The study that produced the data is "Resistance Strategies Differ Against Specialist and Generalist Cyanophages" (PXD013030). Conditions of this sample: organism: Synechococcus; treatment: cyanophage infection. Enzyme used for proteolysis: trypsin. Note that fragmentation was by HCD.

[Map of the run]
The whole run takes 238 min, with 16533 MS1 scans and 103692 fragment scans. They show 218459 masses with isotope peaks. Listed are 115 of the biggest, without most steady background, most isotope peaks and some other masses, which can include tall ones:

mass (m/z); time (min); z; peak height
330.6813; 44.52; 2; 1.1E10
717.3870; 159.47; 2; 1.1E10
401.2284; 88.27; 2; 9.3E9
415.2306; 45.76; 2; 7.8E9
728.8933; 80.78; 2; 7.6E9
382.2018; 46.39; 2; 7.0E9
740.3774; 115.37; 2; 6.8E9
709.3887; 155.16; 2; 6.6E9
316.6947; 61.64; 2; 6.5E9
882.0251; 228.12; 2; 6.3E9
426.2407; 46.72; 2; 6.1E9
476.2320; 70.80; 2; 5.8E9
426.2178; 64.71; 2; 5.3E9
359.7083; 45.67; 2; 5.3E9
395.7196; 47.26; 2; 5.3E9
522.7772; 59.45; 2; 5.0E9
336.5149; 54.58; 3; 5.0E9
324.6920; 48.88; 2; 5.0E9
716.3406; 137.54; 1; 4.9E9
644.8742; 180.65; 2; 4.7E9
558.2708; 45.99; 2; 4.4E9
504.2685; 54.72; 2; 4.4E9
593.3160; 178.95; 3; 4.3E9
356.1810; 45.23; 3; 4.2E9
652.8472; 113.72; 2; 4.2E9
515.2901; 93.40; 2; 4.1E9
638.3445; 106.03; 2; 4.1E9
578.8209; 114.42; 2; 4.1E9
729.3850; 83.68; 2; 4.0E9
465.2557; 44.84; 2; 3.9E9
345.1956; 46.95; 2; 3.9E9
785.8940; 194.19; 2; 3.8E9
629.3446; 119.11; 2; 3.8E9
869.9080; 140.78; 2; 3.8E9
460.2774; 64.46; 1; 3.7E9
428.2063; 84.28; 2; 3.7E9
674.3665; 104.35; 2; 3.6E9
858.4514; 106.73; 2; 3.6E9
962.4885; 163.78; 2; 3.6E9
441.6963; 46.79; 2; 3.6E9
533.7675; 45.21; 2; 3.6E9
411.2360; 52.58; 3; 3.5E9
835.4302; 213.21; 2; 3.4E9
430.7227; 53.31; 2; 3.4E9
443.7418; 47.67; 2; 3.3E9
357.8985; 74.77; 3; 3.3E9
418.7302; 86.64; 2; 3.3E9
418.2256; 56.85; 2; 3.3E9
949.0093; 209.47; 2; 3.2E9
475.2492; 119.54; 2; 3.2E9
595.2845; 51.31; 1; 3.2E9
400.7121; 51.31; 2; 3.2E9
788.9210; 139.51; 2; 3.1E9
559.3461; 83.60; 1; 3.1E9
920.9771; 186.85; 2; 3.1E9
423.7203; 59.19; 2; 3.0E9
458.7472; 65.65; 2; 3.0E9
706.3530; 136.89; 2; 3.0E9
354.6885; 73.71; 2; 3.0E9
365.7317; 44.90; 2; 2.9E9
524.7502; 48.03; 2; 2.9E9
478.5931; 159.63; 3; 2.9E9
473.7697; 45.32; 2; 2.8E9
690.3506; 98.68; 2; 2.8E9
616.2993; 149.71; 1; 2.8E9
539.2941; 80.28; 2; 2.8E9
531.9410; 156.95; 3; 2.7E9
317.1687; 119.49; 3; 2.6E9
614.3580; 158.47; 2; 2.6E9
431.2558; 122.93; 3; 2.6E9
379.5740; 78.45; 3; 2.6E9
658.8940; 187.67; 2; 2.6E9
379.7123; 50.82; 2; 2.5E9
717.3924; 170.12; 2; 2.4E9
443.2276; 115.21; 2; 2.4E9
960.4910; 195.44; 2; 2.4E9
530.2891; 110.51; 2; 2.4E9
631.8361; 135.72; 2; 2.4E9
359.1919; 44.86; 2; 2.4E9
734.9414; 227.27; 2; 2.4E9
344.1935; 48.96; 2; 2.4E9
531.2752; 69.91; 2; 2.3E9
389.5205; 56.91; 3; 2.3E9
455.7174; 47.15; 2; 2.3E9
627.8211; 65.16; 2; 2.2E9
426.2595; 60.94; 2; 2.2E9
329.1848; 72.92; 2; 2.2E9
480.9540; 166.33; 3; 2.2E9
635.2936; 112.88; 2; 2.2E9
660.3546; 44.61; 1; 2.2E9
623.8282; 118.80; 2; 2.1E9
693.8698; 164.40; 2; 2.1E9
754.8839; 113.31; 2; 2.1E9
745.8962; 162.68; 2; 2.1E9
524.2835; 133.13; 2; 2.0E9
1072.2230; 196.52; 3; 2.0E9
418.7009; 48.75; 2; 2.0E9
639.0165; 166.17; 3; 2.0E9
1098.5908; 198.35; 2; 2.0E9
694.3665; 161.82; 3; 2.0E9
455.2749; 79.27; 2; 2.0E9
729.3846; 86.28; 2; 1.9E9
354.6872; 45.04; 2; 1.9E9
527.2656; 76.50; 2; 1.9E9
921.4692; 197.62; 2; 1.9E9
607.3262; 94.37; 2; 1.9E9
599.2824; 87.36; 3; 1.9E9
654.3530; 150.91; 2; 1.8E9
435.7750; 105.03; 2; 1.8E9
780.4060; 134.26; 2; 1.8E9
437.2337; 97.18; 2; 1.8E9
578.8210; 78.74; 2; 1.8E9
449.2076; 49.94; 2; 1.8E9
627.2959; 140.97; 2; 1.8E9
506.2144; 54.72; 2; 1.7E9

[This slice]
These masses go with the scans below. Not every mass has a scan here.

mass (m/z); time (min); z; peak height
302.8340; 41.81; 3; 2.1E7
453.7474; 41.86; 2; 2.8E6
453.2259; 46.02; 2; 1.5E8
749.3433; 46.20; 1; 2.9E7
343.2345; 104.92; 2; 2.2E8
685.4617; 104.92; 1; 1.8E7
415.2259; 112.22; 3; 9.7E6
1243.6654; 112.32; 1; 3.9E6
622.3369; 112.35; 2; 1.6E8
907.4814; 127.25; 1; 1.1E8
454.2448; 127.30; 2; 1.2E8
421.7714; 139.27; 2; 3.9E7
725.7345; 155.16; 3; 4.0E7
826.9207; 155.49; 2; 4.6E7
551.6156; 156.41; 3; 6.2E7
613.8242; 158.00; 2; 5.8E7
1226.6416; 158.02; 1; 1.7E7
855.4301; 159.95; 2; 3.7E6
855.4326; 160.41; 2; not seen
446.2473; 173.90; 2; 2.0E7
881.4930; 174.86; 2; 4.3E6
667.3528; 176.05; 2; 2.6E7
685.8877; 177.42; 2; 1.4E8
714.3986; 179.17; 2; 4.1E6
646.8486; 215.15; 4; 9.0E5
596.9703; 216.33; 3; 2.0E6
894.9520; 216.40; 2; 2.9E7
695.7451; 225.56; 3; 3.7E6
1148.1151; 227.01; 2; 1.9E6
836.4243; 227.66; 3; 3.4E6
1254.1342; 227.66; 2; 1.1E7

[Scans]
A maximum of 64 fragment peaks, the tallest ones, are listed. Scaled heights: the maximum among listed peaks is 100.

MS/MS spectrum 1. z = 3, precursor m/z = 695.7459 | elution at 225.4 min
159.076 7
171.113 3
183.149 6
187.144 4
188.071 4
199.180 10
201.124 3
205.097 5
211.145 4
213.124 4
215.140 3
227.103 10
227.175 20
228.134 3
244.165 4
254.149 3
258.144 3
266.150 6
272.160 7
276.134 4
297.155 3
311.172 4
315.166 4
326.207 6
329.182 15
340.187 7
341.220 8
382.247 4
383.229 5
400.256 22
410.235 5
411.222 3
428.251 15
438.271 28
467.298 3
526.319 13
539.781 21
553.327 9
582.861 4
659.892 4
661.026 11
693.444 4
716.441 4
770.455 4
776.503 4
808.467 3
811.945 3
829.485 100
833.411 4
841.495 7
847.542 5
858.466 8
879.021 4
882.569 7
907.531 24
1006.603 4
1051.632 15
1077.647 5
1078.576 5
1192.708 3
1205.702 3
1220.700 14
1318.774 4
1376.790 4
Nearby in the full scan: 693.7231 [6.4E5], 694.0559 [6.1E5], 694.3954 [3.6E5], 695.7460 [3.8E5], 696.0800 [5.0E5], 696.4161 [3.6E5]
Best candidate: TGLGVPEILQAVVDRVPPPK, highly likely, 90%
Fragment annotation:
| m/z | ion |
|---|---|
| 829.485 | y15 2+ |
| 438.271 | y4 |
| 907.531 | y8 |
| 400.256 | a5 |
| 227.175 | int(IL) |
| 329.182 | b4 |
| 428.251 | b5 |
| 199.180 | int(IL-CO) |
| 227.103 | int(PE) |
| 341.220 | y3 |
| 340.187 | int(PEI) |
| 159.076 | b2 |
| 272.160 | b3 |
| 410.235 | b5-H2O |
| 1077.647 | y10 |
| 693.444 | y6 |
| 311.172 | b4-H2O |
| 879.021 | y16 2+ |
| 1006.603 | y9 |
| 659.892 | y12 2+ |
| 716.441 | y13 2+ |
| 1318.774 | y12 |
| 244.165 | y2 |
| 1205.702 | y11 |
| 171.113 | y3 2+ |
| 228.134 | int(GLG) |
| 254.149 | b3-H2O |
| 808.467 | y7 |

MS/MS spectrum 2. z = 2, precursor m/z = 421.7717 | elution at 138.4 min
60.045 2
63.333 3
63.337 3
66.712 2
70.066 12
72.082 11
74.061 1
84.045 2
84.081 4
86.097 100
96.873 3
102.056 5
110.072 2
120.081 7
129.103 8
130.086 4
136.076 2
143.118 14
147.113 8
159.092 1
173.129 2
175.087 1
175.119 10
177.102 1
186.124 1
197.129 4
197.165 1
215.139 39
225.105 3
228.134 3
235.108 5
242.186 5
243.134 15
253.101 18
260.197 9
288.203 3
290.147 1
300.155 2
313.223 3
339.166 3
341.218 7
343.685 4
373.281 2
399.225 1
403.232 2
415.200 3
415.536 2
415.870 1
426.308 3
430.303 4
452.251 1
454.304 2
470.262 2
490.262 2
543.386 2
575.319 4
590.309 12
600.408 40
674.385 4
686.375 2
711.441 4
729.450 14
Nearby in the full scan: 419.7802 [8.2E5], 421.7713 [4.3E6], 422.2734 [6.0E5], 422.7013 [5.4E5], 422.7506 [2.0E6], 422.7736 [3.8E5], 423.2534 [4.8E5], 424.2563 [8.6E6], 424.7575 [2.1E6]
Best candidate: LEGLGLIK, almost certain, 99%
Fragment annotation:
| m/z | ion |
|---|---|
| 86.097 | L/I immonium |
| 600.408 | y6 |
| 215.139 | a2 |
| 243.134 | b2 |
| 729.450 | y7 |
| 260.197 | y2 |
| 129.103 | y1-H2O |
| 147.113 | y1 |
| 341.218 | int(GLGL) |
| 102.056 | E immonium |
| 242.186 | y2-H2O |
| 84.081 | K-NH3 immonium |
| 430.303 | y4 |
| 130.086 | y1-NH3 |
| 711.441 | y7-H2O |
| 228.134 | int(GLG) |
| 300.155 | b3 |
| 84.045 | E-H2O immonium |
| 470.262 | b5 |
| 373.281 | y3 |
| 543.386 | y5 |
| 452.251 | b5-H2O |

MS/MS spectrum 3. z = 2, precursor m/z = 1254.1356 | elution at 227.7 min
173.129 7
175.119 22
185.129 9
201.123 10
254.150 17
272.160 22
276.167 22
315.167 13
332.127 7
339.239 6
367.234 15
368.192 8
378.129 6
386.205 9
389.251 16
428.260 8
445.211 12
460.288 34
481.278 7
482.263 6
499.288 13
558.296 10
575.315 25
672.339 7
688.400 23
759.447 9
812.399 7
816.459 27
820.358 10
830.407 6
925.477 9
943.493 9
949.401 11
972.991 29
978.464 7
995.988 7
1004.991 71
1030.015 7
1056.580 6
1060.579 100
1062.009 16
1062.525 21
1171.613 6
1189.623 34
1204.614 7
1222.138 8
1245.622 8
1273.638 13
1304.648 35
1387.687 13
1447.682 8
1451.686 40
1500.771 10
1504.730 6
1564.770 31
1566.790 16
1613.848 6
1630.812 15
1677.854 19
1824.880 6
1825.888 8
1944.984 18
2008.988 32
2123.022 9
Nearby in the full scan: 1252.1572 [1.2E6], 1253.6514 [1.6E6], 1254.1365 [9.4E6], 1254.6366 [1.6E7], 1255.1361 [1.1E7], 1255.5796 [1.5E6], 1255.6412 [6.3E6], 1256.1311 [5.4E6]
Best candidate: ALSINPSM(+15.99)LLM(+15.99)DEPFGALDALTR, almost certain, 99%
Fragment annotation:
| m/z | ion |
|---|---|
| 1060.579 | y10 |
| 1004.991 | y18 2+ |
| 1451.686 | y13 |
| 1304.648 | y12 |
| 460.288 | y4 |
| 1189.623 | y11 |
| 2008.988 | y18 |
| 1564.770 | y14 |
| 972.991 | y18-CH4SO 2+ |
| 816.459 | y8 |
| 575.315 | y5 |
| 688.400 | y6 |
| 276.167 | y2 |
| 272.160 | b3 |
| 175.119 | y1 |
| 1677.854 | y15 |
| 1944.984 | y18-CH4SO |
| 254.150 | b3-H2O |
| 1062.009 | y19 2+ |
| 389.251 | y3 |
| 367.234 | b4-H2O |
| 499.288 | b5 |
| 315.167 | int(SIN) |
| 1387.687 | y13-CH4SO |
| 445.211 | int(PSM(+15.99)L) |
| 558.296 | int(PSM(+15.99)LL) |
| 1500.771 | y14-CH4SO |
| 201.123 | int(LS) |
| 925.477 | b9-H2O |
| 943.493 | b9 |
| 2123.022 | y19 |
| 185.129 | b2 |
| 1222.138 | precursor-CH4SO 2+ |
| 1245.622 | precursor-NH3 2+ |
| 1825.888 | y16 iso1 |
| 1447.682 | b13 |
| 812.399 | b8-H2O |
| 173.129 | int(LS-CO) |
| 1030.015 | y19-CH4SO 2+ |
| 481.278 | b5-H2O |
| 995.988 | y18-H2O 2+ |
| 332.127 | int(PSM(+15.99)) |
| 830.407 | b8 |
| 1613.848 | y15-CH4SO |
| 1824.880 | y16 |
| 482.263 | b5-NH3 |
| 1056.580 | b10 |
| 1171.613 | y11-H2O |

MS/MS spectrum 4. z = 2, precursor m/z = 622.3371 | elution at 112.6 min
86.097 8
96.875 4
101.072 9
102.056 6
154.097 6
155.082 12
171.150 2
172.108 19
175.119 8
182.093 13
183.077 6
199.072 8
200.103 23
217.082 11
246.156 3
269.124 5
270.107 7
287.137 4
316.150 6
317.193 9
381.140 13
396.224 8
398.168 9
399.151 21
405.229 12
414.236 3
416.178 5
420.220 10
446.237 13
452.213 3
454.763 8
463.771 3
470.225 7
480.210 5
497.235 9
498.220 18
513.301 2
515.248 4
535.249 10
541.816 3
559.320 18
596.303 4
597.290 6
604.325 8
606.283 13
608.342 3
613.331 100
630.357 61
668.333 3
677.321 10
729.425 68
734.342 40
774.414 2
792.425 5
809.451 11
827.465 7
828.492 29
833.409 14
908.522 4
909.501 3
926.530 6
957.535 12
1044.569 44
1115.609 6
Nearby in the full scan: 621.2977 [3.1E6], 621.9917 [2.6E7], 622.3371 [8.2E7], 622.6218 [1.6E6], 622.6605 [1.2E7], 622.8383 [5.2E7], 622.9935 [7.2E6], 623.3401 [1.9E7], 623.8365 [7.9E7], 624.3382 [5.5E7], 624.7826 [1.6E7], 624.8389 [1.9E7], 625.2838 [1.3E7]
Best candidate: QASEVVALEAAR, almost certain, 99%
Fragment annotation:
| m/z | ion |
|---|---|
| 613.331 | precursor-H2O 2+ |
| 729.425 | y7 |
| 630.357 | y6 |
| 1044.569 | y10 |
| 828.492 | y8 |
| 200.103 | b2 |
| 399.151 | b4-NH3 |
| 172.108 | a2 |
| 498.220 | b5-NH3 |
| 559.320 | y5 |
| 446.237 | y4 |
| 182.093 | b2-H2O |
| 957.535 | y9 |
| 217.082 | int(SE) |
| 398.168 | b4-H2O |
| 317.193 | y3 |
| 497.235 | b5-H2O |
| 101.072 | a1 |
| 175.119 | y1 |
| 86.097 | L/I immonium |
| 199.072 | int(SE-H2O) |
| 270.107 | b3-NH3 |
| 316.150 | int(SEV) |
| 1115.609 | y11 |
| 597.290 | b6-NH3 |
| 102.056 | E immonium |
| 183.077 | b2-NH3 |
| 269.124 | b3-H2O |
| 416.178 | b4 |
| 596.303 | b6-H2O |
| 287.137 | b3 |
| 515.248 | b5 |
| 246.156 | y2 |

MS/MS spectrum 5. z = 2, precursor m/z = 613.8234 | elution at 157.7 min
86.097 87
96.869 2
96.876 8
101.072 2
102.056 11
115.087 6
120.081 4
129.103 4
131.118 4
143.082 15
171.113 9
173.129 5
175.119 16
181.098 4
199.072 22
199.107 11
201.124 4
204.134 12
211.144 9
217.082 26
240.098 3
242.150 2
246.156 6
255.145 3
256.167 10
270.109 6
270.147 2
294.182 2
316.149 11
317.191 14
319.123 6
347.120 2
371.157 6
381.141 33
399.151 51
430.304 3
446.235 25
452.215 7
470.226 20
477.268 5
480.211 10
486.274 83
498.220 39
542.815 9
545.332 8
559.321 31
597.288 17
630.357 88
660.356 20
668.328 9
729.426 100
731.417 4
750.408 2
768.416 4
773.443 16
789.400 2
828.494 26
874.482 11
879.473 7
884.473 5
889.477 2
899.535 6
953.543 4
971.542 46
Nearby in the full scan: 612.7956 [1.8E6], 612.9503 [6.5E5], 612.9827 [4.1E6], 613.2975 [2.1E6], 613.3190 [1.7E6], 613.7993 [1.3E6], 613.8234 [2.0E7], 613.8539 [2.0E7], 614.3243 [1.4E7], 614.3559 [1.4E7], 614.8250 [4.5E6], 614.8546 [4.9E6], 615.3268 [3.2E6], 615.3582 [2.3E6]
Compared with scan 4, this peptide measures about 17.03 Da lighter. The peaks in common include scan 4's y1, y2, y3, y4, y5, y6, y7 and y8. Moved by the same mass: scan 4's b3 to 270.109, b4 to 399.151, b5 to 498.220.
Best candidate: (-17.03)-QASEVVALEAAR, almost certain, 99%
Fragment annotation:
| m/z | ion |
|---|---|
| 729.426 | y7 |
| 630.357 | y6 |
| 86.097 | L/I immonium |
| 399.151 | b4 |
| 498.220 | b5 |
| 381.141 | b4-H2O |
| 559.321 | y5 |
| 217.082 | int(SE) |
| 828.494 | y8 |
| 446.235 | y4 |
| 199.072 | int(SE-H2O) |
| 470.226 | a5 |
| 597.288 | b6 |
| 175.119 | y1 |
| 143.082 | int(AA) |
| 317.191 | y3 |
| 102.056 | E immonium |
| 316.149 | int(SEV) |
| 480.211 | b5-H2O |
| 668.328 | b7 |
| 171.113 | int(VA) |
| 115.087 | int(AA-CO) |
| 371.157 | a4 |
| 270.109 | b3 |
| 246.156 | y2 |
| 101.072 | Q immonium |

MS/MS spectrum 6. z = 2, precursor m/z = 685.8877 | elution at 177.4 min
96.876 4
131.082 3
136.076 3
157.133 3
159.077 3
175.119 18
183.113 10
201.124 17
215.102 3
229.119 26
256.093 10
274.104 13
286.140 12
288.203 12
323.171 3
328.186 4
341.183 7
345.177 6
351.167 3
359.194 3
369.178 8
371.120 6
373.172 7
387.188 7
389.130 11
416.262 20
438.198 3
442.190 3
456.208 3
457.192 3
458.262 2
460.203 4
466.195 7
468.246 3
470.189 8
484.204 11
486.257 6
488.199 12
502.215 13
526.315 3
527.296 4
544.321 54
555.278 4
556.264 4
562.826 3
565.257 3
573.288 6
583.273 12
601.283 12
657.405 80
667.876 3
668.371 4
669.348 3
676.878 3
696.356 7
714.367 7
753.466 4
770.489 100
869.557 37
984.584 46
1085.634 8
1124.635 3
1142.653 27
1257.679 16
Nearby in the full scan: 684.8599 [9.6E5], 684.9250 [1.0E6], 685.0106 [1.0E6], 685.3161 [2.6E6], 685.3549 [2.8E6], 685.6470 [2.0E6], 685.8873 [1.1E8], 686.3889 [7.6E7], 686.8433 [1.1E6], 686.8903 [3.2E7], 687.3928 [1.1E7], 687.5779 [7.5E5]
Best candidate: LDGTDVLLQQLR, almost certain, 99%
Fragment annotation:
| m/z | ion |
|---|---|
| 770.489 | y6 |
| 657.405 | y5 |
| 544.321 | y4 |
| 984.584 | y8 |
| 869.557 | y7 |
| 1142.653 | y10 |
| 229.119 | b2 |
| 416.262 | y3 |
| 175.119 | y1 |
| 201.124 | a2 |
| 1257.679 | y11 |
| 274.104 | int(DGT) |
| 502.215 | b5 |
| 583.273 | b6-H2O |
| 288.203 | y2 |
| 286.140 | b3 |
| 601.283 | b6 |
| 484.204 | b5-H2O |
| 389.130 | int(DGTD) |
| 256.093 | int(DGT-H2O) |
| 1085.634 | y9 |
| 369.178 | b4-H2O |
| 696.356 | b7-H2O |
| 714.367 | b7 |
| 387.188 | b4 |
| 373.172 | int(GTDV) |
| 573.288 | a6 |
| 328.186 | int(DVL) |
| 527.296 | y4-NH3 |
| 753.466 | y6-NH3 |
| 359.194 | a4 |
| 676.878 | precursor-H2O 2+ |
| 159.077 | int(GT) |
| 131.082 | int(GT-CO) |
| 562.826 | y10-H2O 2+ |
| 1124.635 | y10-H2O |
| 215.102 | int(DV) |

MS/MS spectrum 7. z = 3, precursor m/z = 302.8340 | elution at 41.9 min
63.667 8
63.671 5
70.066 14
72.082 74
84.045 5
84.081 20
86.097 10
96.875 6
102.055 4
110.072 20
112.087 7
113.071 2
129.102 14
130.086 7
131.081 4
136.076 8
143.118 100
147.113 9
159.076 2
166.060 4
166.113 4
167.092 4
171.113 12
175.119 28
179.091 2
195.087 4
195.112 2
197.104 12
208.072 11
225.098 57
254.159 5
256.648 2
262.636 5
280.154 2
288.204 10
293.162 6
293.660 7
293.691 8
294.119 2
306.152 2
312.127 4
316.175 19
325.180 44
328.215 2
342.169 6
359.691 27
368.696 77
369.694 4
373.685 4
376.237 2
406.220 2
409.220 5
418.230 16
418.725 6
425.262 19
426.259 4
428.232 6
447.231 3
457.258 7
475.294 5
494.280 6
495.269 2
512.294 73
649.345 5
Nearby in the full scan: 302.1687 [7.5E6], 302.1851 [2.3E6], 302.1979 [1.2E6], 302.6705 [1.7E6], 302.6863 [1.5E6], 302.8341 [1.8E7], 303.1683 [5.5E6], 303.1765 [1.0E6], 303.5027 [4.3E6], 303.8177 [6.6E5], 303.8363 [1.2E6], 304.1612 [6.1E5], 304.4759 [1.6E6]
Best candidate: AVSHSHIR, almost certain, 99%
Fragment annotation:
| m/z | ion |
|---|---|
| 143.118 | a2 |
| 368.696 | y6 2+ |
| 72.082 | V immonium |
| 512.294 | y4 |
| 225.098 | int(SH) |
| 325.180 | y5 2+ |
| 175.119 | y1 |
| 359.691 | y6-H2O 2+ |
| 110.072 | H immonium |
| 316.175 | y5-H2O 2+ |
| 425.262 | y3 |
| 418.230 | y7 2+ |
| 197.104 | int(SH-CO) |
| 171.113 | b2 |
| 288.204 | y2 |
| 86.097 | L/I immonium |
| 112.087 | R-NH3 immonium |
| 494.280 | y4-H2O |
| 495.269 | y4-NH3 |
| 256.648 | y4 2+ |

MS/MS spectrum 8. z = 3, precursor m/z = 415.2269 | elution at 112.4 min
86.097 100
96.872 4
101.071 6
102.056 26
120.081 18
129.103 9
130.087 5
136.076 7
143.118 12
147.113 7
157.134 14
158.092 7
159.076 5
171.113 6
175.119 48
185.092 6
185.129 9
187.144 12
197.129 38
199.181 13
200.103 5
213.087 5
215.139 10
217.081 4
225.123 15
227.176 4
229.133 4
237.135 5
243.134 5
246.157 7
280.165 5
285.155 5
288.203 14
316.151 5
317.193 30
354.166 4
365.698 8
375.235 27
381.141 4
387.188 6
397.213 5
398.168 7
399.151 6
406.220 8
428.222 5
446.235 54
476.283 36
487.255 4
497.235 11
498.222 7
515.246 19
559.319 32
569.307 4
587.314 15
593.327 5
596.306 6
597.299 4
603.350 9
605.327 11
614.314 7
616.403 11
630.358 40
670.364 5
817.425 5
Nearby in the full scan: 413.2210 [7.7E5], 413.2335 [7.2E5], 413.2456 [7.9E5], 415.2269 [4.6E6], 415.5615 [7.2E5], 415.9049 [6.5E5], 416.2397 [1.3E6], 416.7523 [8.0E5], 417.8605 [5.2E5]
Same neutral mass as scan 4, in a different charge state and at about the same time. Shared peaks include scan 4's b2, b5, y1, y2, y3, y4, y5 and y6.
Best candidate: QASEVVALEAAR, almost certain, 99%
Fragment annotation:
| m/z | ion |
|---|---|
| 86.097 | L/I immonium |
| 446.235 | y4 |
| 175.119 | y1 |
| 630.358 | y6 |
| 559.319 | y5 |
| 317.193 | y3 |
| 102.056 | E immonium |
| 515.246 | b5 |
| 225.123 | int(LE-H2O) |
| 157.134 | int(AL-CO) |
| 143.118 | int(VA-CO) |
| 497.235 | b5-H2O |
| 215.139 | int(LE-CO) |
| 185.129 | int(AL) |
| 158.092 | y1-NH3 |
| 614.314 | b6 |
| 498.222 | b5-NH3 |
| 398.168 | b4-H2O |
| 246.157 | y2 |
| 399.151 | b4-NH3 |
| 387.188 | int(ASEV) |
| 596.306 | b6-H2O |
| 101.071 | a1 |
| 171.113 | int(VA) |
| 428.222 | y4-H2O |
| 243.134 | int(LE) |
| 316.151 | int(SEV) |
| 280.165 | y5 2+ |
| 200.103 | b2 |
| 159.076 | int(AS) |
| 217.081 | int(SE) |

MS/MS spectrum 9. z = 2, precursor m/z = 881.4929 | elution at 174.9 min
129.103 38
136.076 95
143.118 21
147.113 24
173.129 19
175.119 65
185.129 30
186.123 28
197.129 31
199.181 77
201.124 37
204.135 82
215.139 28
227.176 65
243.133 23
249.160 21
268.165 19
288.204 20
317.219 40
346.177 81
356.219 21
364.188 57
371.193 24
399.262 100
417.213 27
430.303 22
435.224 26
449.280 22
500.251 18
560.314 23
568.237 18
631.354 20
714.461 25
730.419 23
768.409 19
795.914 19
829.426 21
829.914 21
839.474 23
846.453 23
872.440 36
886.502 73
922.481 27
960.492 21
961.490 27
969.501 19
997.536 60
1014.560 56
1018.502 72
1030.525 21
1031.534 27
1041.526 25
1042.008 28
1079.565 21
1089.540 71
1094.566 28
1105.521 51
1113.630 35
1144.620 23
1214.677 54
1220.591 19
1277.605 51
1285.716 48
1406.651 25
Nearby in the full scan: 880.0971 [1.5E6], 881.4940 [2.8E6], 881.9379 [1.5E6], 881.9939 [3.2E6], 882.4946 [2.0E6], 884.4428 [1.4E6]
Best candidate: LSYIATVQGN(+0.98)GNLLIGK, highly likely, 95%
Fragment annotation:
| m/z | ion |
|---|---|
| 136.076 | Y immonium |
| 204.135 | y2 |
| 346.177 | b3-H2O |
| 886.502 | y9 |
| 997.536 | y10-NH3 |
| 364.188 | b3 |
| 1014.560 | y10 |
| 1214.677 | y12 |
| 1285.716 | y13 |
| 317.219 | y3 |
| 129.103 | y1-H2O |
| 201.124 | b2 |
| 1113.630 | y11 |
| 186.123 | y2-H2O |
| 1031.534 | b10-H2O iso1 |
| 435.224 | int(SYIA) |
| 147.113 | y1 |
| 730.419 | b7-H2O |
| 430.303 | y4 |
| 1030.525 | b10-H2O |
| 173.129 | a2 |

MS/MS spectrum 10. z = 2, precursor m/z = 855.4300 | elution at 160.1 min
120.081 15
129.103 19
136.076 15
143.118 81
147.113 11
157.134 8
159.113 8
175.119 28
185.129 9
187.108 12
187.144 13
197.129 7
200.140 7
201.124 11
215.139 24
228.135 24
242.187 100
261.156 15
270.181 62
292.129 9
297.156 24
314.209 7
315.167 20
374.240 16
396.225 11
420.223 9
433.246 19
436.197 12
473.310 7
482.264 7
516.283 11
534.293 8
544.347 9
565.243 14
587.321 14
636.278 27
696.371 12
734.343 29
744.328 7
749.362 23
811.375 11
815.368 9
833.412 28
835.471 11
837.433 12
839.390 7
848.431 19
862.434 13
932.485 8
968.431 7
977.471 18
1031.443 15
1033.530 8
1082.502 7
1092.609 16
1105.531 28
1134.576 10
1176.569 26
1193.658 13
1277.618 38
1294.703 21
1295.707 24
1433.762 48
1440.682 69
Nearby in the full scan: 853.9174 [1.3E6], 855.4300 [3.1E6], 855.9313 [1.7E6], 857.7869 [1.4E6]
Best candidate: (+57.02)-IVYTAQEVLAETC(+57.02)R, more likely than not, 70%
Fragment annotation:
| m/z | ion |
|---|---|
| 242.187 | a2 |
| 143.118 | a1 |
| 1440.682 | y12 |
| 270.181 | b2 |
| 1277.618 | y11 |
| 175.119 | y1 |
| 1105.531 | y9 |
| 636.278 | y5 |
| 1176.569 | y10 |
| 749.362 | y6 |
| 848.431 | y7 |
| 433.246 | b3 |
| 977.471 | y8 |
| 136.076 | Y immonium |
| 565.243 | y4 |
| 587.321 | b5-H2O |
| 862.434 | b7 |
| 436.197 | y3 |
| 516.283 | b4-H2O |
| 185.129 | int(LA) |
| 534.293 | b4 |
| 157.134 | int(LA-CO) |

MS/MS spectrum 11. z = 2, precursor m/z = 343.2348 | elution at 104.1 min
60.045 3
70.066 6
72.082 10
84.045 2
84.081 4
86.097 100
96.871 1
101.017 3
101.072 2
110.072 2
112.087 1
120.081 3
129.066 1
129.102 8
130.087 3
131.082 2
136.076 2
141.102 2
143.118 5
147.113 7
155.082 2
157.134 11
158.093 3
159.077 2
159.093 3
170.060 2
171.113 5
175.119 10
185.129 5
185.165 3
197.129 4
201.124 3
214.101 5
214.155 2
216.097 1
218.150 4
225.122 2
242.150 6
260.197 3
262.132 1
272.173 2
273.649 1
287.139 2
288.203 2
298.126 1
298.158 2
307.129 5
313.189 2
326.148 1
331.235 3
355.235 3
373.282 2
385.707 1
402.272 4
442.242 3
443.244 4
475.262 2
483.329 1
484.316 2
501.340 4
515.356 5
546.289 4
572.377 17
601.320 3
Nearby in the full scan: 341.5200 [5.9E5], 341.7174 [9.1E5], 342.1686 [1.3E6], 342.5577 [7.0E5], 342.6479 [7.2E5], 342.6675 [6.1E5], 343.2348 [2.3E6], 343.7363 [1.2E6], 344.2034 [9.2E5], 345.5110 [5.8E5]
Best candidate: LGLALAK, highly likely, 90%
Fragment annotation:
| m/z | ion |
|---|---|
| 86.097 | L/I immonium |
| 572.377 | y6 |
| 157.134 | int(LA-CO) |
| 129.102 | y1-H2O |
| 147.113 | y1 |
| 242.150 | int(GLA) |
| 171.113 | b2 |
| 515.356 | y5 |
| 143.118 | a2 |
| 185.129 | int(LA) |
| 84.081 | K-NH3 immonium |
| 218.150 | y2 |
| 402.272 | y4 |
| 130.087 | y1-NH3 |
| 201.124 | y2-NH3 |
| 331.235 | y3 |
| 355.235 | b4 |

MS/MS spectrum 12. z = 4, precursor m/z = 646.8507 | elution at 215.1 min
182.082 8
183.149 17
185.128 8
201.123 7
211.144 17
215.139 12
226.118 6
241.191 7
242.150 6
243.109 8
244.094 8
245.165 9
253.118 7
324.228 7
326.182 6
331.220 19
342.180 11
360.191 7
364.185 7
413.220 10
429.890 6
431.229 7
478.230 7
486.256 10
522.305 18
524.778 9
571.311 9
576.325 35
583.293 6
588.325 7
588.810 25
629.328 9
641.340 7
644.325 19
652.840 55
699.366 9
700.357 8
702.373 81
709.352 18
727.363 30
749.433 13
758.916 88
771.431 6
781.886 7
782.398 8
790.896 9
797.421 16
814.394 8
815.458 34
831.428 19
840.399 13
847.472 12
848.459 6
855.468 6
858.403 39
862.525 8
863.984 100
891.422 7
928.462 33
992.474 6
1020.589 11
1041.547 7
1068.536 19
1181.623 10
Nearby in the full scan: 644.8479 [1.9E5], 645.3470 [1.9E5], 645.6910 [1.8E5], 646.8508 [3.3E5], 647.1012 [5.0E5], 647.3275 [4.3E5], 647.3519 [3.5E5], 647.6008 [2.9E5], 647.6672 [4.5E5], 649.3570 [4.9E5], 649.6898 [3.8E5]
Best candidate: DKLEPGSMPLLVQQAFIAAEDRR, highly likely, 90%
Fragment annotation:
| m/z | ion |
|---|---|
| 863.984 | y15 2+ |
| 758.916 | y13 2+ |
| 702.373 | y12 2+ |
| 652.840 | y11 2+ |
| 858.403 | b8 |
| 576.325 | y15 3+ |
| 815.458 | y14 2+ |
| 727.363 | b7 |
| 588.810 | y10 2+ |
| 331.220 | y2 |
| 1068.536 | b10 |
| 644.325 | y11-NH3 2+ |
| 709.352 | b7-H2O |
| 211.144 | int(PL) |
| 183.149 | int(PL-CO) |
| 840.399 | b8-H2O |
| 1181.623 | b11 |
| 486.256 | b4 |
| 524.778 | y9 2+ |
| 699.366 | a7 |
| 185.128 | int(IA) |
| 324.228 | int(PLL) |
| 364.185 | b7 2+ |
| 478.230 | b9 2+ |
| 1041.547 | y19-NH3 2+ |
| 583.293 | int(PGSMPL) |
| 855.468 | y15-NH3 2+ |
| 226.118 | b2-H2O |

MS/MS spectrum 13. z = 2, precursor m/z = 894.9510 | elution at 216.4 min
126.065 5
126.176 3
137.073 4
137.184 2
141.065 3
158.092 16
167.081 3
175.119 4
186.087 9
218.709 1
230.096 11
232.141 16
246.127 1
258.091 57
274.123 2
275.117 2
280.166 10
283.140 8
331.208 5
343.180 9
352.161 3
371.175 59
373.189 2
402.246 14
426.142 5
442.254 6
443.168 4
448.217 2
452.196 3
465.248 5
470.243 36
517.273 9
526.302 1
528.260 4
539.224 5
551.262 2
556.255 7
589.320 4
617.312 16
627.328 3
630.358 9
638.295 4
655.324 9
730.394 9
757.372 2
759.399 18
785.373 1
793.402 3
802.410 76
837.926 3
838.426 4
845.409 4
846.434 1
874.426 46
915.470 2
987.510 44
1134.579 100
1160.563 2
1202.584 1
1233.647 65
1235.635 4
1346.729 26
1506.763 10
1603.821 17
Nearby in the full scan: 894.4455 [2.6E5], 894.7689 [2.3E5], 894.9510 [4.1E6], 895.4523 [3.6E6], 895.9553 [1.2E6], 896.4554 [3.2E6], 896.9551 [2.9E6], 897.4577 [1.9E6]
Best candidate: NAPC(+57.02)IVFIDEIDAVGR, almost certain, 98%
Fragment annotation:
| m/z | ion |
|---|---|
| 1134.579 | y10 |
| 802.410 | y14 2+ |
| 1233.647 | y11 |
| 371.175 | int(PC(+57.02)I) |
| 258.091 | int(PC(+57.02)) |
| 874.426 | y8 |
| 987.510 | y9 |
| 470.243 | int(PC(+57.02)IV) |
| 1346.729 | y12 |
| 759.399 | y7 |
| 1603.821 | y14 |
| 232.141 | y2 |
| 158.092 | a2 |
| 617.312 | int(PC(+57.02)IVF) |
| 402.246 | y4 |
| 230.096 | int(PC(+57.02)-CO) |
| 1506.763 | y13 |
| 517.273 | y5 |
| 630.358 | y6 |
| 186.087 | b2 |
| 730.394 | int(PC(+57.02)IVFI) |
| 655.324 | b6 |
| 283.140 | b3 |
| 556.255 | b5 |
| 331.208 | y3 |
| 426.142 | b4-NH3 |
| 539.224 | b5-NH3 |
| 175.119 | y1 |
| 443.168 | b4 |
| 638.295 | b6-NH3 |
| 838.426 | y15 2+ iso1 |
| 528.260 | a5 |
| 793.402 | y14-H2O 2+ |
| 627.328 | a6 |
| 837.926 | y15 2+ |
| 915.470 | b8 |
| 373.189 | int(C(+57.02)IV) |
| 274.123 | int(C(+57.02)I) |
| 246.127 | int(C(+57.02)I-CO) |

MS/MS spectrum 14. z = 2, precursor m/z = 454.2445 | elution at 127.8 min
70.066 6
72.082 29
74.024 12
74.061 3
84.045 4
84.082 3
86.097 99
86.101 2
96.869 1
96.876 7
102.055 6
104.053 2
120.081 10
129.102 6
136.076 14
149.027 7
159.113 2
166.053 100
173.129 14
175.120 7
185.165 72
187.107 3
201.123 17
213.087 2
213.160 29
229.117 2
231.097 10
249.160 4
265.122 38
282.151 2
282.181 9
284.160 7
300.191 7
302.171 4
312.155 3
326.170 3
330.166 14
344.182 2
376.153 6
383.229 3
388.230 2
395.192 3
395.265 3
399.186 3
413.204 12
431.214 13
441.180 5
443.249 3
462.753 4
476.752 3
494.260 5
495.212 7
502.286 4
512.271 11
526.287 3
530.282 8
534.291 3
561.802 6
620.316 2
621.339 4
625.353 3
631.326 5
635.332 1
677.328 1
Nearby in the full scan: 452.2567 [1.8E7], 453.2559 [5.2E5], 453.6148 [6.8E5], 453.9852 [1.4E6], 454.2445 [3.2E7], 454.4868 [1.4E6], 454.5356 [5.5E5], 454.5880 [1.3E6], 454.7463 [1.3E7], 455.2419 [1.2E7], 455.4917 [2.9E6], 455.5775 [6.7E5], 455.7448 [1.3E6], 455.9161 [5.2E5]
Best candidate: IVSITEVM(+15.99), almost certain, 99%
Fragment annotation:
| m/z | ion |
|---|---|
| 166.053 | y1 |
| 86.097 | L/I immonium |
| 185.165 | a2 |
| 265.122 | y2 |
| 213.160 | b2 |
| 72.082 | V immonium |
| 201.123 | y2-CH4SO |
| 330.166 | y3-CH4SO |
| 431.214 | y4-CH4SO |
| 231.097 | int(TE) |
| 282.181 | b3-H2O |
| 284.160 | int(SIT-H2O) |
| 495.212 | y4 |
| 300.191 | b3 |
| 102.055 | E immonium |
| 376.153 | y3-H2O |
| 631.326 | y6-CH4SO |
| 302.171 | int(SIT) |
| 84.045 | E-H2O immonium |
| 326.170 | int(ITE-H2O) |
| 74.061 | T immonium |
| 625.353 | b6-H2O |
| 443.249 | int(ITEV) |
| 395.265 | b4-H2O |
| 187.107 | int(VS) |
| 104.053 | M immonium |
| 213.087 | int(TE-H2O) |
| 159.113 | int(VS-CO) |
| 344.182 | int(ITE) |
| 229.117 | int(EV) |

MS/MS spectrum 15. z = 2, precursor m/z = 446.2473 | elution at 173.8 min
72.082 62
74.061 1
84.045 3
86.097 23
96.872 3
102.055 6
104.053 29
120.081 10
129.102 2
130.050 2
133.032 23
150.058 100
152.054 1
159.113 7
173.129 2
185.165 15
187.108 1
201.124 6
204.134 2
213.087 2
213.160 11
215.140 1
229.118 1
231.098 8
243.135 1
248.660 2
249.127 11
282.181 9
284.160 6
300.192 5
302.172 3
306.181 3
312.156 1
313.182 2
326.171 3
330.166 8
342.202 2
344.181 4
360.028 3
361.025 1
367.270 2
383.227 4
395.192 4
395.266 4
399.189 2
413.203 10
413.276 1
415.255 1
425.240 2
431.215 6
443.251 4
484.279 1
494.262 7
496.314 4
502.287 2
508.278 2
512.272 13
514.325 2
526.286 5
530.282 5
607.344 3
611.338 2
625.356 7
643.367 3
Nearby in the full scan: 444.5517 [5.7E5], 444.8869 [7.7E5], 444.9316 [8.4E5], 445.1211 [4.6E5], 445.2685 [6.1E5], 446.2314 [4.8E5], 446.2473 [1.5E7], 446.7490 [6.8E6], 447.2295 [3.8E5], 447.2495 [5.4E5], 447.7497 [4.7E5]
Relative to scan 14, the neutral mass is about 15.99 Da lighter. Shared peaks include that scan's b2 and b3. Moved by the same mass: that scan's y1 to 150.058, y2 to 249.127.
Best candidate: IVSITEVM, almost certain, 99%
Fragment annotation:
| m/z | ion |
|---|---|
| 150.058 | y1 |
| 72.082 | V immonium |
| 104.053 | M immonium |
| 86.097 | L/I immonium |
| 185.165 | a2 |
| 249.127 | y2 |
| 213.160 | b2 |
| 282.181 | b3-H2O |
| 330.166 | int(TEV) |
| 231.098 | int(TE) |
| 159.113 | int(VS-CO) |
| 625.356 | b6-H2O |
| 102.055 | E immonium |
| 431.215 | int(SITE) |
| 284.160 | int(SIT-H2O) |
| 201.124 | int(SI) |
| 300.192 | b3 |
| 395.266 | b4-H2O |
| 344.181 | int(ITE) |
| 496.314 | b5-H2O |
| 443.251 | int(ITEV) |
| 326.171 | int(ITE-H2O) |
| 302.172 | int(SIT) |
| 84.045 | E-H2O immonium |
| 643.367 | b6 |
| 173.129 | int(SI-CO) |
| 213.087 | int(TE-H2O) |
| 514.325 | b5 |
| 215.140 | int(IT) |
| 229.118 | int(EV) |
| 187.108 | int(VS) |
| 312.156 | int(TEV-H2O) |
| 413.276 | b4 |
| 74.061 | T immonium |

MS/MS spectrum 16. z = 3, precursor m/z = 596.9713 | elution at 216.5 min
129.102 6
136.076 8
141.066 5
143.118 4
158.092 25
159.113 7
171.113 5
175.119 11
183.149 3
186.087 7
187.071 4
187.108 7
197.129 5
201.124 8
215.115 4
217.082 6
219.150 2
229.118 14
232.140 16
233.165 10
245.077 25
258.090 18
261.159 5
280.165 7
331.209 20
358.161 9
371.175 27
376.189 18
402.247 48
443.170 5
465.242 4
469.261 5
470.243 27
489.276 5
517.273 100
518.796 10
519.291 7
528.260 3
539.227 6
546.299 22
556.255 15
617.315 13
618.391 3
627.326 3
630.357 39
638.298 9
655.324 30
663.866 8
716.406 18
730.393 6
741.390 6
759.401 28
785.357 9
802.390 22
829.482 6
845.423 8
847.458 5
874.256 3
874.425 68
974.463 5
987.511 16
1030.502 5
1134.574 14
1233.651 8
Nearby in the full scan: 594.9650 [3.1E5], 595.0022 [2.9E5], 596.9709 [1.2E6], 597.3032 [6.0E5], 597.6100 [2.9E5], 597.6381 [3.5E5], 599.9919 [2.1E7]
Same neutral mass as scan 13, at another charge and at about the same time. The peaks in common include that scan's y4, y5, y6, y7, y8, y9, y10 and y11.
Best candidate: NAPC(+57.02)IVFIDEIDAVGR, almost certain, 98%
Fragment annotation:
| m/z | ion |
|---|---|
| 517.273 | y5 |
| 874.425 | y8 |
| 402.247 | y4 |
| 630.357 | y6 |
| 655.324 | b6 |
| 759.401 | y7 |
| 371.175 | int(PC(+57.02)I) |
| 470.243 | int(PC(+57.02)IV) |
| 245.077 | int(DE) |
| 158.092 | a2 |
| 802.390 | b7 |
| 331.209 | y3 |
| 376.189 | int(FID) |
| 258.090 | int(PC(+57.02)) |
| 232.140 | y2 |
| 987.511 | y9 |
| 556.255 | b5 |
| 229.118 | int(ID) |
| 1134.574 | y10 |
| 617.315 | int(PC(+57.02)IVF) |
| 175.119 | y1 |
| 233.165 | int(FI-CO) |
| 785.357 | b7-NH3 |
| 638.298 | b6-NH3 |
| 358.161 | int(IDE) |
| 1233.651 | y11 |
| 201.124 | int(ID-CO) |
| 186.087 | b2 |
| 539.227 | b5-NH3 |
| 217.082 | int(DE-CO) |
| 730.393 | int(PC(+57.02)IVFI) |
| 741.390 | y7-H2O |
| 1030.502 | b9 |
| 261.159 | int(FI) |
| 171.113 | int(AV) |
| 443.170 | b4 |
| 143.118 | int(AV-CO) |
| 215.115 | y2-NH3 |
| 187.071 | int(DA) |
| 627.326 | a6 |
| 528.260 | a5 |

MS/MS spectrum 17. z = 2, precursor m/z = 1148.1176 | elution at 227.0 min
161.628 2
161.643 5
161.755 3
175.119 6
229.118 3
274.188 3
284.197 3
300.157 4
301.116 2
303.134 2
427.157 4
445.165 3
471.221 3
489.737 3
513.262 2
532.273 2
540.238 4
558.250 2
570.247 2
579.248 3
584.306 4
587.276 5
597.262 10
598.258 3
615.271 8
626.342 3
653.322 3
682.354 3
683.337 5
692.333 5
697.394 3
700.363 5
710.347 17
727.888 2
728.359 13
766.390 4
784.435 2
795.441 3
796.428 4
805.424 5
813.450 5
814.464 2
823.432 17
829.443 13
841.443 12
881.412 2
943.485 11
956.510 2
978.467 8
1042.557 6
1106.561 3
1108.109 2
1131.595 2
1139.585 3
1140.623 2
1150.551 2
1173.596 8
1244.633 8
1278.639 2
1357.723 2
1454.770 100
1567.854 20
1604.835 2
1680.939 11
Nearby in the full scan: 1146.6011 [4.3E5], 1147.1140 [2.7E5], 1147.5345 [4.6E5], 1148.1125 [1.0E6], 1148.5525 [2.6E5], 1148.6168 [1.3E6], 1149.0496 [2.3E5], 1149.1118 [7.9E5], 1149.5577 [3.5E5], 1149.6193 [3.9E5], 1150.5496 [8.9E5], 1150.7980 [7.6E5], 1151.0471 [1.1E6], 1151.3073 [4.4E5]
Best candidate: GSAGGDGLLLPLAMVNPSLEEVR, highly likely, 90%
Fragment annotation:
| m/z | ion |
|---|---|
| 1454.770 | y13 |
| 1567.854 | y14 |
| 823.432 | b10-H2O |
| 710.347 | b9-H2O |
| 728.359 | b9 |
| 829.443 | y7 |
| 841.443 | b10 |
| 1680.939 | y15 |
| 943.485 | y8 |
| 597.262 | b8-H2O |
| 1173.596 | y10 |
| 1244.633 | y11 |
| 615.271 | b8 |
| 1042.557 | y9 |
| 175.119 | y1 |
| 700.363 | a9 |
| 813.450 | a10 |
| 587.276 | a8 |
| 427.157 | b6-H2O |
| 229.118 | int(EV) |
| 274.188 | y2 |
| 284.197 | int(GLL) |
| 1139.585 | precursor-NH3 2+ |
| 445.165 | b6 |
| 532.273 | y4 |
| 301.116 | int(AGGD) |
| 1357.723 | y12 |
| 727.888 | y13 2+ |
| 784.435 | y14 2+ |

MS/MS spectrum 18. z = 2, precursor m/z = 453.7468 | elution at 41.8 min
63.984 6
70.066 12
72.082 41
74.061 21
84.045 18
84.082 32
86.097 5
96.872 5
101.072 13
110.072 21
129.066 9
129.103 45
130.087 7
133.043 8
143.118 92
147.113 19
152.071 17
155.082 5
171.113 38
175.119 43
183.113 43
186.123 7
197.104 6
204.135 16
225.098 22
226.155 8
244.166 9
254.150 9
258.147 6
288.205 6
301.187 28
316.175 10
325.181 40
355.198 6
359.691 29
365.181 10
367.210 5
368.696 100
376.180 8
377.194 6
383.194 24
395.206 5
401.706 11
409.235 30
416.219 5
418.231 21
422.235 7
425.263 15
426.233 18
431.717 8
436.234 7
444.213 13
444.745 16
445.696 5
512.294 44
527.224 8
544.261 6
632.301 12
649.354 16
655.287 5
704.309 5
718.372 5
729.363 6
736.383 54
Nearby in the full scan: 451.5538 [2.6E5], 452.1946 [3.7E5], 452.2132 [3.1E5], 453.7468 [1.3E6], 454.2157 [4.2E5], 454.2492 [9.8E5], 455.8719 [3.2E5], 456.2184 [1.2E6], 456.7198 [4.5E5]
The same neutral mass as scan 7, at another charge and at about the same time. The peaks in common include scan 7's b2, y1, y2, y3, y4, y5 2+, y6 2+ and y7 2+.
Best candidate: AVSHSHIR, highly likely, 90%
Fragment annotation:
| m/z | ion |
|---|---|
| 368.696 | y6 2+ |
| 143.118 | a2 |
| 736.383 | y6 |
| 512.294 | y4 |
| 175.119 | y1 |
| 72.082 | V immonium |
| 325.181 | y5 2+ |
| 171.113 | b2 |
| 359.691 | y6-H2O 2+ |
| 225.098 | int(SH) |
| 418.231 | y7 2+ |
| 110.072 | H immonium |
| 444.745 | precursor-H2O 2+ |
| 649.354 | y5 |
| 425.263 | y3 |
| 316.175 | y5-H2O 2+ |
| 288.205 | y2 |
| 377.194 | b4-H2O |
| 197.104 | int(SH-CO) |
| 258.147 | b3 |
| 86.097 | L/I immonium |
| 718.372 | y6-H2O |
| 395.206 | b4 |
| 367.210 | a4 |

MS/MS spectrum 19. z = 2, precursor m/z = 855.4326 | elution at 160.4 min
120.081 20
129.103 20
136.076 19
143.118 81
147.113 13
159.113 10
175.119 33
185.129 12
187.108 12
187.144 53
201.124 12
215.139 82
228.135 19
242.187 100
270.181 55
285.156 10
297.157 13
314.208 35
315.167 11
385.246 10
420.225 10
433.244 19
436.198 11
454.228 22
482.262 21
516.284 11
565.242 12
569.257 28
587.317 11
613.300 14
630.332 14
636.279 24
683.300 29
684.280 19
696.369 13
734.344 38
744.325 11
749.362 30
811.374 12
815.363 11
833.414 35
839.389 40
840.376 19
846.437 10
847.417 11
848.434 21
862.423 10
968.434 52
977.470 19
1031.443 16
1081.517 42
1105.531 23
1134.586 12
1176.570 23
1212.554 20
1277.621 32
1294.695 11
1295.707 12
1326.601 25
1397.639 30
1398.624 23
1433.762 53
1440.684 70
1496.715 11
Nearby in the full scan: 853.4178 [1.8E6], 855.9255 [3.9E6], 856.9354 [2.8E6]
Best candidate: (+57.02)-IVYTAQEVLAETC(+57.02)R, more likely than not, 70%
Fragment annotation:
| m/z | ion |
|---|---|
| 242.187 | a2 |
| 143.118 | a1 |
| 1440.684 | y12 |
| 270.181 | b2 |
| 175.119 | y1 |
| 1277.621 | y11 |
| 749.362 | y6 |
| 636.279 | y5 |
| 1105.531 | y9 |
| 1176.570 | y10 |
| 848.434 | y7 |
| 136.076 | Y immonium |
| 433.244 | b3 |
| 977.470 | y8 |
| 565.242 | y4 |
| 436.198 | y3 |
| 516.284 | b4-H2O |
| 587.317 | b5-H2O |

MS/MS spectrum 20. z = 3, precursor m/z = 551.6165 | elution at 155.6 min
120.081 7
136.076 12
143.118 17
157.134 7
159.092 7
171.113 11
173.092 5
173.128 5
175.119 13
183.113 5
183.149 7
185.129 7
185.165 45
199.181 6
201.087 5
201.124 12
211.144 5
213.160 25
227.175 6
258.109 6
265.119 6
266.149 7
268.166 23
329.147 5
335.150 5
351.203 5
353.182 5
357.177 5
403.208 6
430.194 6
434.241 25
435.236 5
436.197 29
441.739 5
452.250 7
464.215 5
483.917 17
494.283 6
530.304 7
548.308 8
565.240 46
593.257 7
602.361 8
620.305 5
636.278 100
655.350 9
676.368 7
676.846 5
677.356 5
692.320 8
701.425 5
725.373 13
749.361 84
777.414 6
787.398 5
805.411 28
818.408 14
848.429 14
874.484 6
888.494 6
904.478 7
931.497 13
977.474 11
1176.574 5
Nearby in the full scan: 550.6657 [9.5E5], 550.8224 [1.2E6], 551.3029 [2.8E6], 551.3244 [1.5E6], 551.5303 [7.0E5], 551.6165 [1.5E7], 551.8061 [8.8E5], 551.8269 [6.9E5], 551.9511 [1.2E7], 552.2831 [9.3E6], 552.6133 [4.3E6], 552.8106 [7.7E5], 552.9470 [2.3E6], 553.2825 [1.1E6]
Best candidate: IVYTAQEVLAETC(+57.02)R, almost certain, 99%
Fragment annotation:
| m/z | ion |
|---|---|
| 636.278 | y5 |
| 749.361 | y6 |
| 565.240 | y4 |
| 185.165 | a2 |
| 436.197 | y3 |
| 805.411 | b7 |
| 213.160 | b2 |
| 848.429 | y7 |
| 175.119 | y1 |
| 136.076 | Y immonium |
| 977.474 | y8 |
| 548.308 | b5 |
| 185.129 | int(LA) |
| 157.134 | int(LA-CO) |
| 676.368 | b6 |
| 904.478 | b8 |
| 530.304 | b5-H2O |
| 430.194 | int(TAQE) |
| 777.414 | a7 |
| 258.109 | int(QE) |
| 265.119 | int(YT) |
| 329.147 | int(AQE) |
| 787.398 | b7-H2O |
| 201.087 | int(AE) |
| 173.092 | int(TA) |
| 357.177 | int(QEV) |
| 335.150 | y2 |
| 1176.574 | y10 |
| 464.215 | int(YTAQ) |

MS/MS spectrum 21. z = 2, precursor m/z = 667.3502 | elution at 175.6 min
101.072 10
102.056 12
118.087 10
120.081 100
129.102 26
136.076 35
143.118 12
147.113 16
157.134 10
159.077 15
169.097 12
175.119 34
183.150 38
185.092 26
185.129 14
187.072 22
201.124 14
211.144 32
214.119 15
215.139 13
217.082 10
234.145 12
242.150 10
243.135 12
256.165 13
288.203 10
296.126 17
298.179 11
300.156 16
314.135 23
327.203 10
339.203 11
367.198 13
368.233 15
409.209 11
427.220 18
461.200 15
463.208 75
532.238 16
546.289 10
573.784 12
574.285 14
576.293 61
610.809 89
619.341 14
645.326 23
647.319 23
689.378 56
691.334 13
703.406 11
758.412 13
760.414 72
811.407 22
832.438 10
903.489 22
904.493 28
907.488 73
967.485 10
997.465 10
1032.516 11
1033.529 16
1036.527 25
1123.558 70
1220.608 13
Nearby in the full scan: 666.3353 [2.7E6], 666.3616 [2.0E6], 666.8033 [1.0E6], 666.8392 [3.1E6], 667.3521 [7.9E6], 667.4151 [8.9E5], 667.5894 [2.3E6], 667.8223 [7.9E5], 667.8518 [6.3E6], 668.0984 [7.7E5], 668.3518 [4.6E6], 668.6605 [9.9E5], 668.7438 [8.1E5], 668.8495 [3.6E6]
Best candidate: LPSEFALLGC(+57.02)AR, almost certain, 99%
Fragment annotation:
| m/z | ion |
|---|---|
| 120.081 | F immonium |
| 610.809 | y11 2+ |
| 463.208 | y4 |
| 907.488 | y8 |
| 760.414 | y7 |
| 1123.558 | y10 |
| 576.293 | y5 |
| 689.378 | y6 |
| 183.150 | a2 |
| 175.119 | y1 |
| 211.144 | b2 |
| 185.092 | int(PS) |
| 1036.527 | y9 |
| 314.135 | int(PSE) |
| 645.326 | b6 |
| 427.220 | b4 |
| 296.126 | int(PSE-H2O) |
| 532.238 | int(PSEFA) |
| 185.129 | int(AL) |
| 574.285 | b5 |
| 758.412 | b7 |
| 1220.608 | y11 |
| 102.056 | E immonium |
| 298.179 | b3 |
| 409.209 | b4-H2O |
| 157.134 | int(AL-CO) |
| 546.289 | a5 |
| 217.082 | int(SE) |

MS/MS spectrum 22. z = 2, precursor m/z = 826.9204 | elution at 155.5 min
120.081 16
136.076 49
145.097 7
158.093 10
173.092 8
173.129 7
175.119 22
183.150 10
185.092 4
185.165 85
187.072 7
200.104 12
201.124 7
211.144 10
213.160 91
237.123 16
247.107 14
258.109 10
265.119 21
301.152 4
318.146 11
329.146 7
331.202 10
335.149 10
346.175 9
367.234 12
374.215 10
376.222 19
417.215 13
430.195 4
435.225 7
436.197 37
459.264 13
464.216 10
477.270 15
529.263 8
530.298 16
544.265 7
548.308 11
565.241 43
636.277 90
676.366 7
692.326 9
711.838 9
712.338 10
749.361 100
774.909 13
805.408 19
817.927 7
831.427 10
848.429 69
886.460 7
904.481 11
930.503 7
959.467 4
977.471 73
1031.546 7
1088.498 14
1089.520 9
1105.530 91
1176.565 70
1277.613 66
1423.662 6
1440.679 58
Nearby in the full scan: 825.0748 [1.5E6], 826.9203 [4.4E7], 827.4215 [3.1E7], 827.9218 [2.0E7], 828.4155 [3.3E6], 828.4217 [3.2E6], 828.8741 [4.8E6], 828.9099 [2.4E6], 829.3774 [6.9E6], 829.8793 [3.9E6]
Same neutral mass as scan 20, in a different charge state and at about the same time. The peaks in common include that scan's y2, y3, y4, y5, y6, y7, y8 and y10.
Best candidate: IVYTAQEVLAETC(+57.02)R, almost certain, 99%
Fragment annotation:
| m/z | ion |
|---|---|
| 749.361 | y6 |
| 1105.530 | y9 |
| 213.160 | b2 |
| 636.277 | y5 |
| 185.165 | a2 |
| 977.471 | y8 |
| 1176.565 | y10 |
| 848.429 | y7 |
| 1277.613 | y11 |
| 1440.679 | y12 |
| 136.076 | Y immonium |
| 565.241 | y4 |
| 436.197 | y3 |
| 175.119 | y1 |
| 265.119 | int(YT) |
| 805.408 | b7 |
| 376.222 | b3 |
| 237.123 | int(YT-CO) |
| 530.298 | b5-H2O |
| 477.270 | b4 |
| 247.107 | int(YT-H2O) |
| 1088.498 | y9-NH3 |
| 459.264 | b4-H2O |
| 200.104 | int(AQ) |
| 904.481 | b8 |
| 548.308 | b5 |
| 464.216 | int(YTAQ) |
| 158.093 | y1-NH3 |
| 712.338 | y12-H2O 2+ iso1 |
| 258.109 | int(QE) |
| 335.149 | y2 |
| 711.838 | y12-H2O 2+ |
| 173.092 | int(TA) |
| 435.225 | int(VYTA) |
| 329.146 | int(AQE) |
| 676.366 | b6 |
| 145.097 | int(TA-CO) |
| 886.460 | b8-H2O |
| 544.265 | y9-H2O 2+ |
| 1423.662 | y12-NH3 |
| 430.195 | int(TAQE) |
| 301.152 | int(TAQ) |
| 959.467 | y8-H2O |

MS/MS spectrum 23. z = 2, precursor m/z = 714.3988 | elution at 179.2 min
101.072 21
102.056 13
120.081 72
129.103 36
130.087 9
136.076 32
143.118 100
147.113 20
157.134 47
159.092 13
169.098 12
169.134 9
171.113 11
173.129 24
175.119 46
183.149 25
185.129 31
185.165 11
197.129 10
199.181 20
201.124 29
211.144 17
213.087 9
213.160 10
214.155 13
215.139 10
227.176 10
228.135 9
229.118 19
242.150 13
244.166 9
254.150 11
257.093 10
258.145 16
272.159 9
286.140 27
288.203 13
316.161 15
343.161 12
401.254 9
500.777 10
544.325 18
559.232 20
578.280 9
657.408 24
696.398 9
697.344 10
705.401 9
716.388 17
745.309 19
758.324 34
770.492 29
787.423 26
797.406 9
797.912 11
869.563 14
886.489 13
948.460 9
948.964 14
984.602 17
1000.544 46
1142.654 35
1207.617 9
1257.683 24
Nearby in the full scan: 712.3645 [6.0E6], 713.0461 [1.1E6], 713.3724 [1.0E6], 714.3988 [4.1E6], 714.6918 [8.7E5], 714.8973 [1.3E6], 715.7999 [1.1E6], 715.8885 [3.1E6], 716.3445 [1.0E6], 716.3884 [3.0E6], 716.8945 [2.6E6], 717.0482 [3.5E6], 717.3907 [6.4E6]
Compared with scan 6, the neutral mass is about 57.02 Da heavier. The peaks in common include scan 6's y1, y2, y4, y5, y6, y7, y10 and y11. Shifted by that mass: that scan's b2 to 286.140, b3 to 343.161, b5 to 559.232.
Best candidate: (+57.02)-LDGTDVLLQQLR, highly likely, 85%
Fragment annotation:
| m/z | ion |
|---|---|
| 143.118 | a1 |
| 175.119 | y1 |
| 1142.654 | y10 |
| 770.492 | y6 |
| 286.140 | b2 |
| 1257.683 | y11 |
| 657.408 | y5 |
| 101.072 | Q immonium |
| 559.232 | b5 |
| 544.325 | y4 |
| 258.145 | a2 |
| 869.563 | y7 |
| 288.203 | y2 |
| 343.161 | b3 |
| 171.113 | b1 |
| 705.401 | precursor-H2O 2+ |

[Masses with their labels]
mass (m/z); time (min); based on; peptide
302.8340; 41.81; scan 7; AVSHSHIR
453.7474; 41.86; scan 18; AVSHSHIR
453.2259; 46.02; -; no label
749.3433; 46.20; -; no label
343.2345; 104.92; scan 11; LGLALAK
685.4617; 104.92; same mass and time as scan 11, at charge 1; LGLALAK
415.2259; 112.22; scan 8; QASEVVALEAAR
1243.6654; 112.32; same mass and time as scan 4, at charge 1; QASEVVALEAAR
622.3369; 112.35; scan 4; QASEVVALEAAR
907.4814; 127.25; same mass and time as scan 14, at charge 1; IVSITEVM(+15.99)
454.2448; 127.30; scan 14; IVSITEVM(+15.99)
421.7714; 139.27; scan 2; LEGLGLIK
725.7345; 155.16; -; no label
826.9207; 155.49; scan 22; IVYTAQEVLAETC(+57.02)R
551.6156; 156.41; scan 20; IVYTAQEVLAETC(+57.02)R
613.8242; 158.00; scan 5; (-17.03)-QASEVVALEAAR
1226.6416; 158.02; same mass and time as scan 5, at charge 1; (-17.03)-QASEVVALEAAR
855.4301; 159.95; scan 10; (+57.02)-IVYTAQEVLAETC(+57.02)R (uncertain)
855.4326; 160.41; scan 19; (+57.02)-IVYTAQEVLAETC(+57.02)R (uncertain)
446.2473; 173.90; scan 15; IVSITEVM
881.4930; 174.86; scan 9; LSYIATVQGN(+0.98)GNLLIGK
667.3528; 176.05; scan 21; LPSEFALLGC(+57.02)AR
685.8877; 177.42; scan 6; LDGTDVLLQQLR
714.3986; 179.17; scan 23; (+57.02)-LDGTDVLLQQLR
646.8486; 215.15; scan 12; DKLEPGSMPLLVQQAFIAAEDRR
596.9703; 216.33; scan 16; NAPC(+57.02)IVFIDEIDAVGR
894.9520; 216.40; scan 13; NAPC(+57.02)IVFIDEIDAVGR
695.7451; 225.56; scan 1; TGLGVPEILQAVVDRVPPPK
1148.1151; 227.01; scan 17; GSAGGDGLLLPLAMVNPSLEEVR
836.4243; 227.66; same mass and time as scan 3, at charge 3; ALSINPSM(+15.99)LLM(+15.99)DEPFGALDALTR
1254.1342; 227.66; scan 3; ALSINPSM(+15.99)LLM(+15.99)DEPFGALDALTR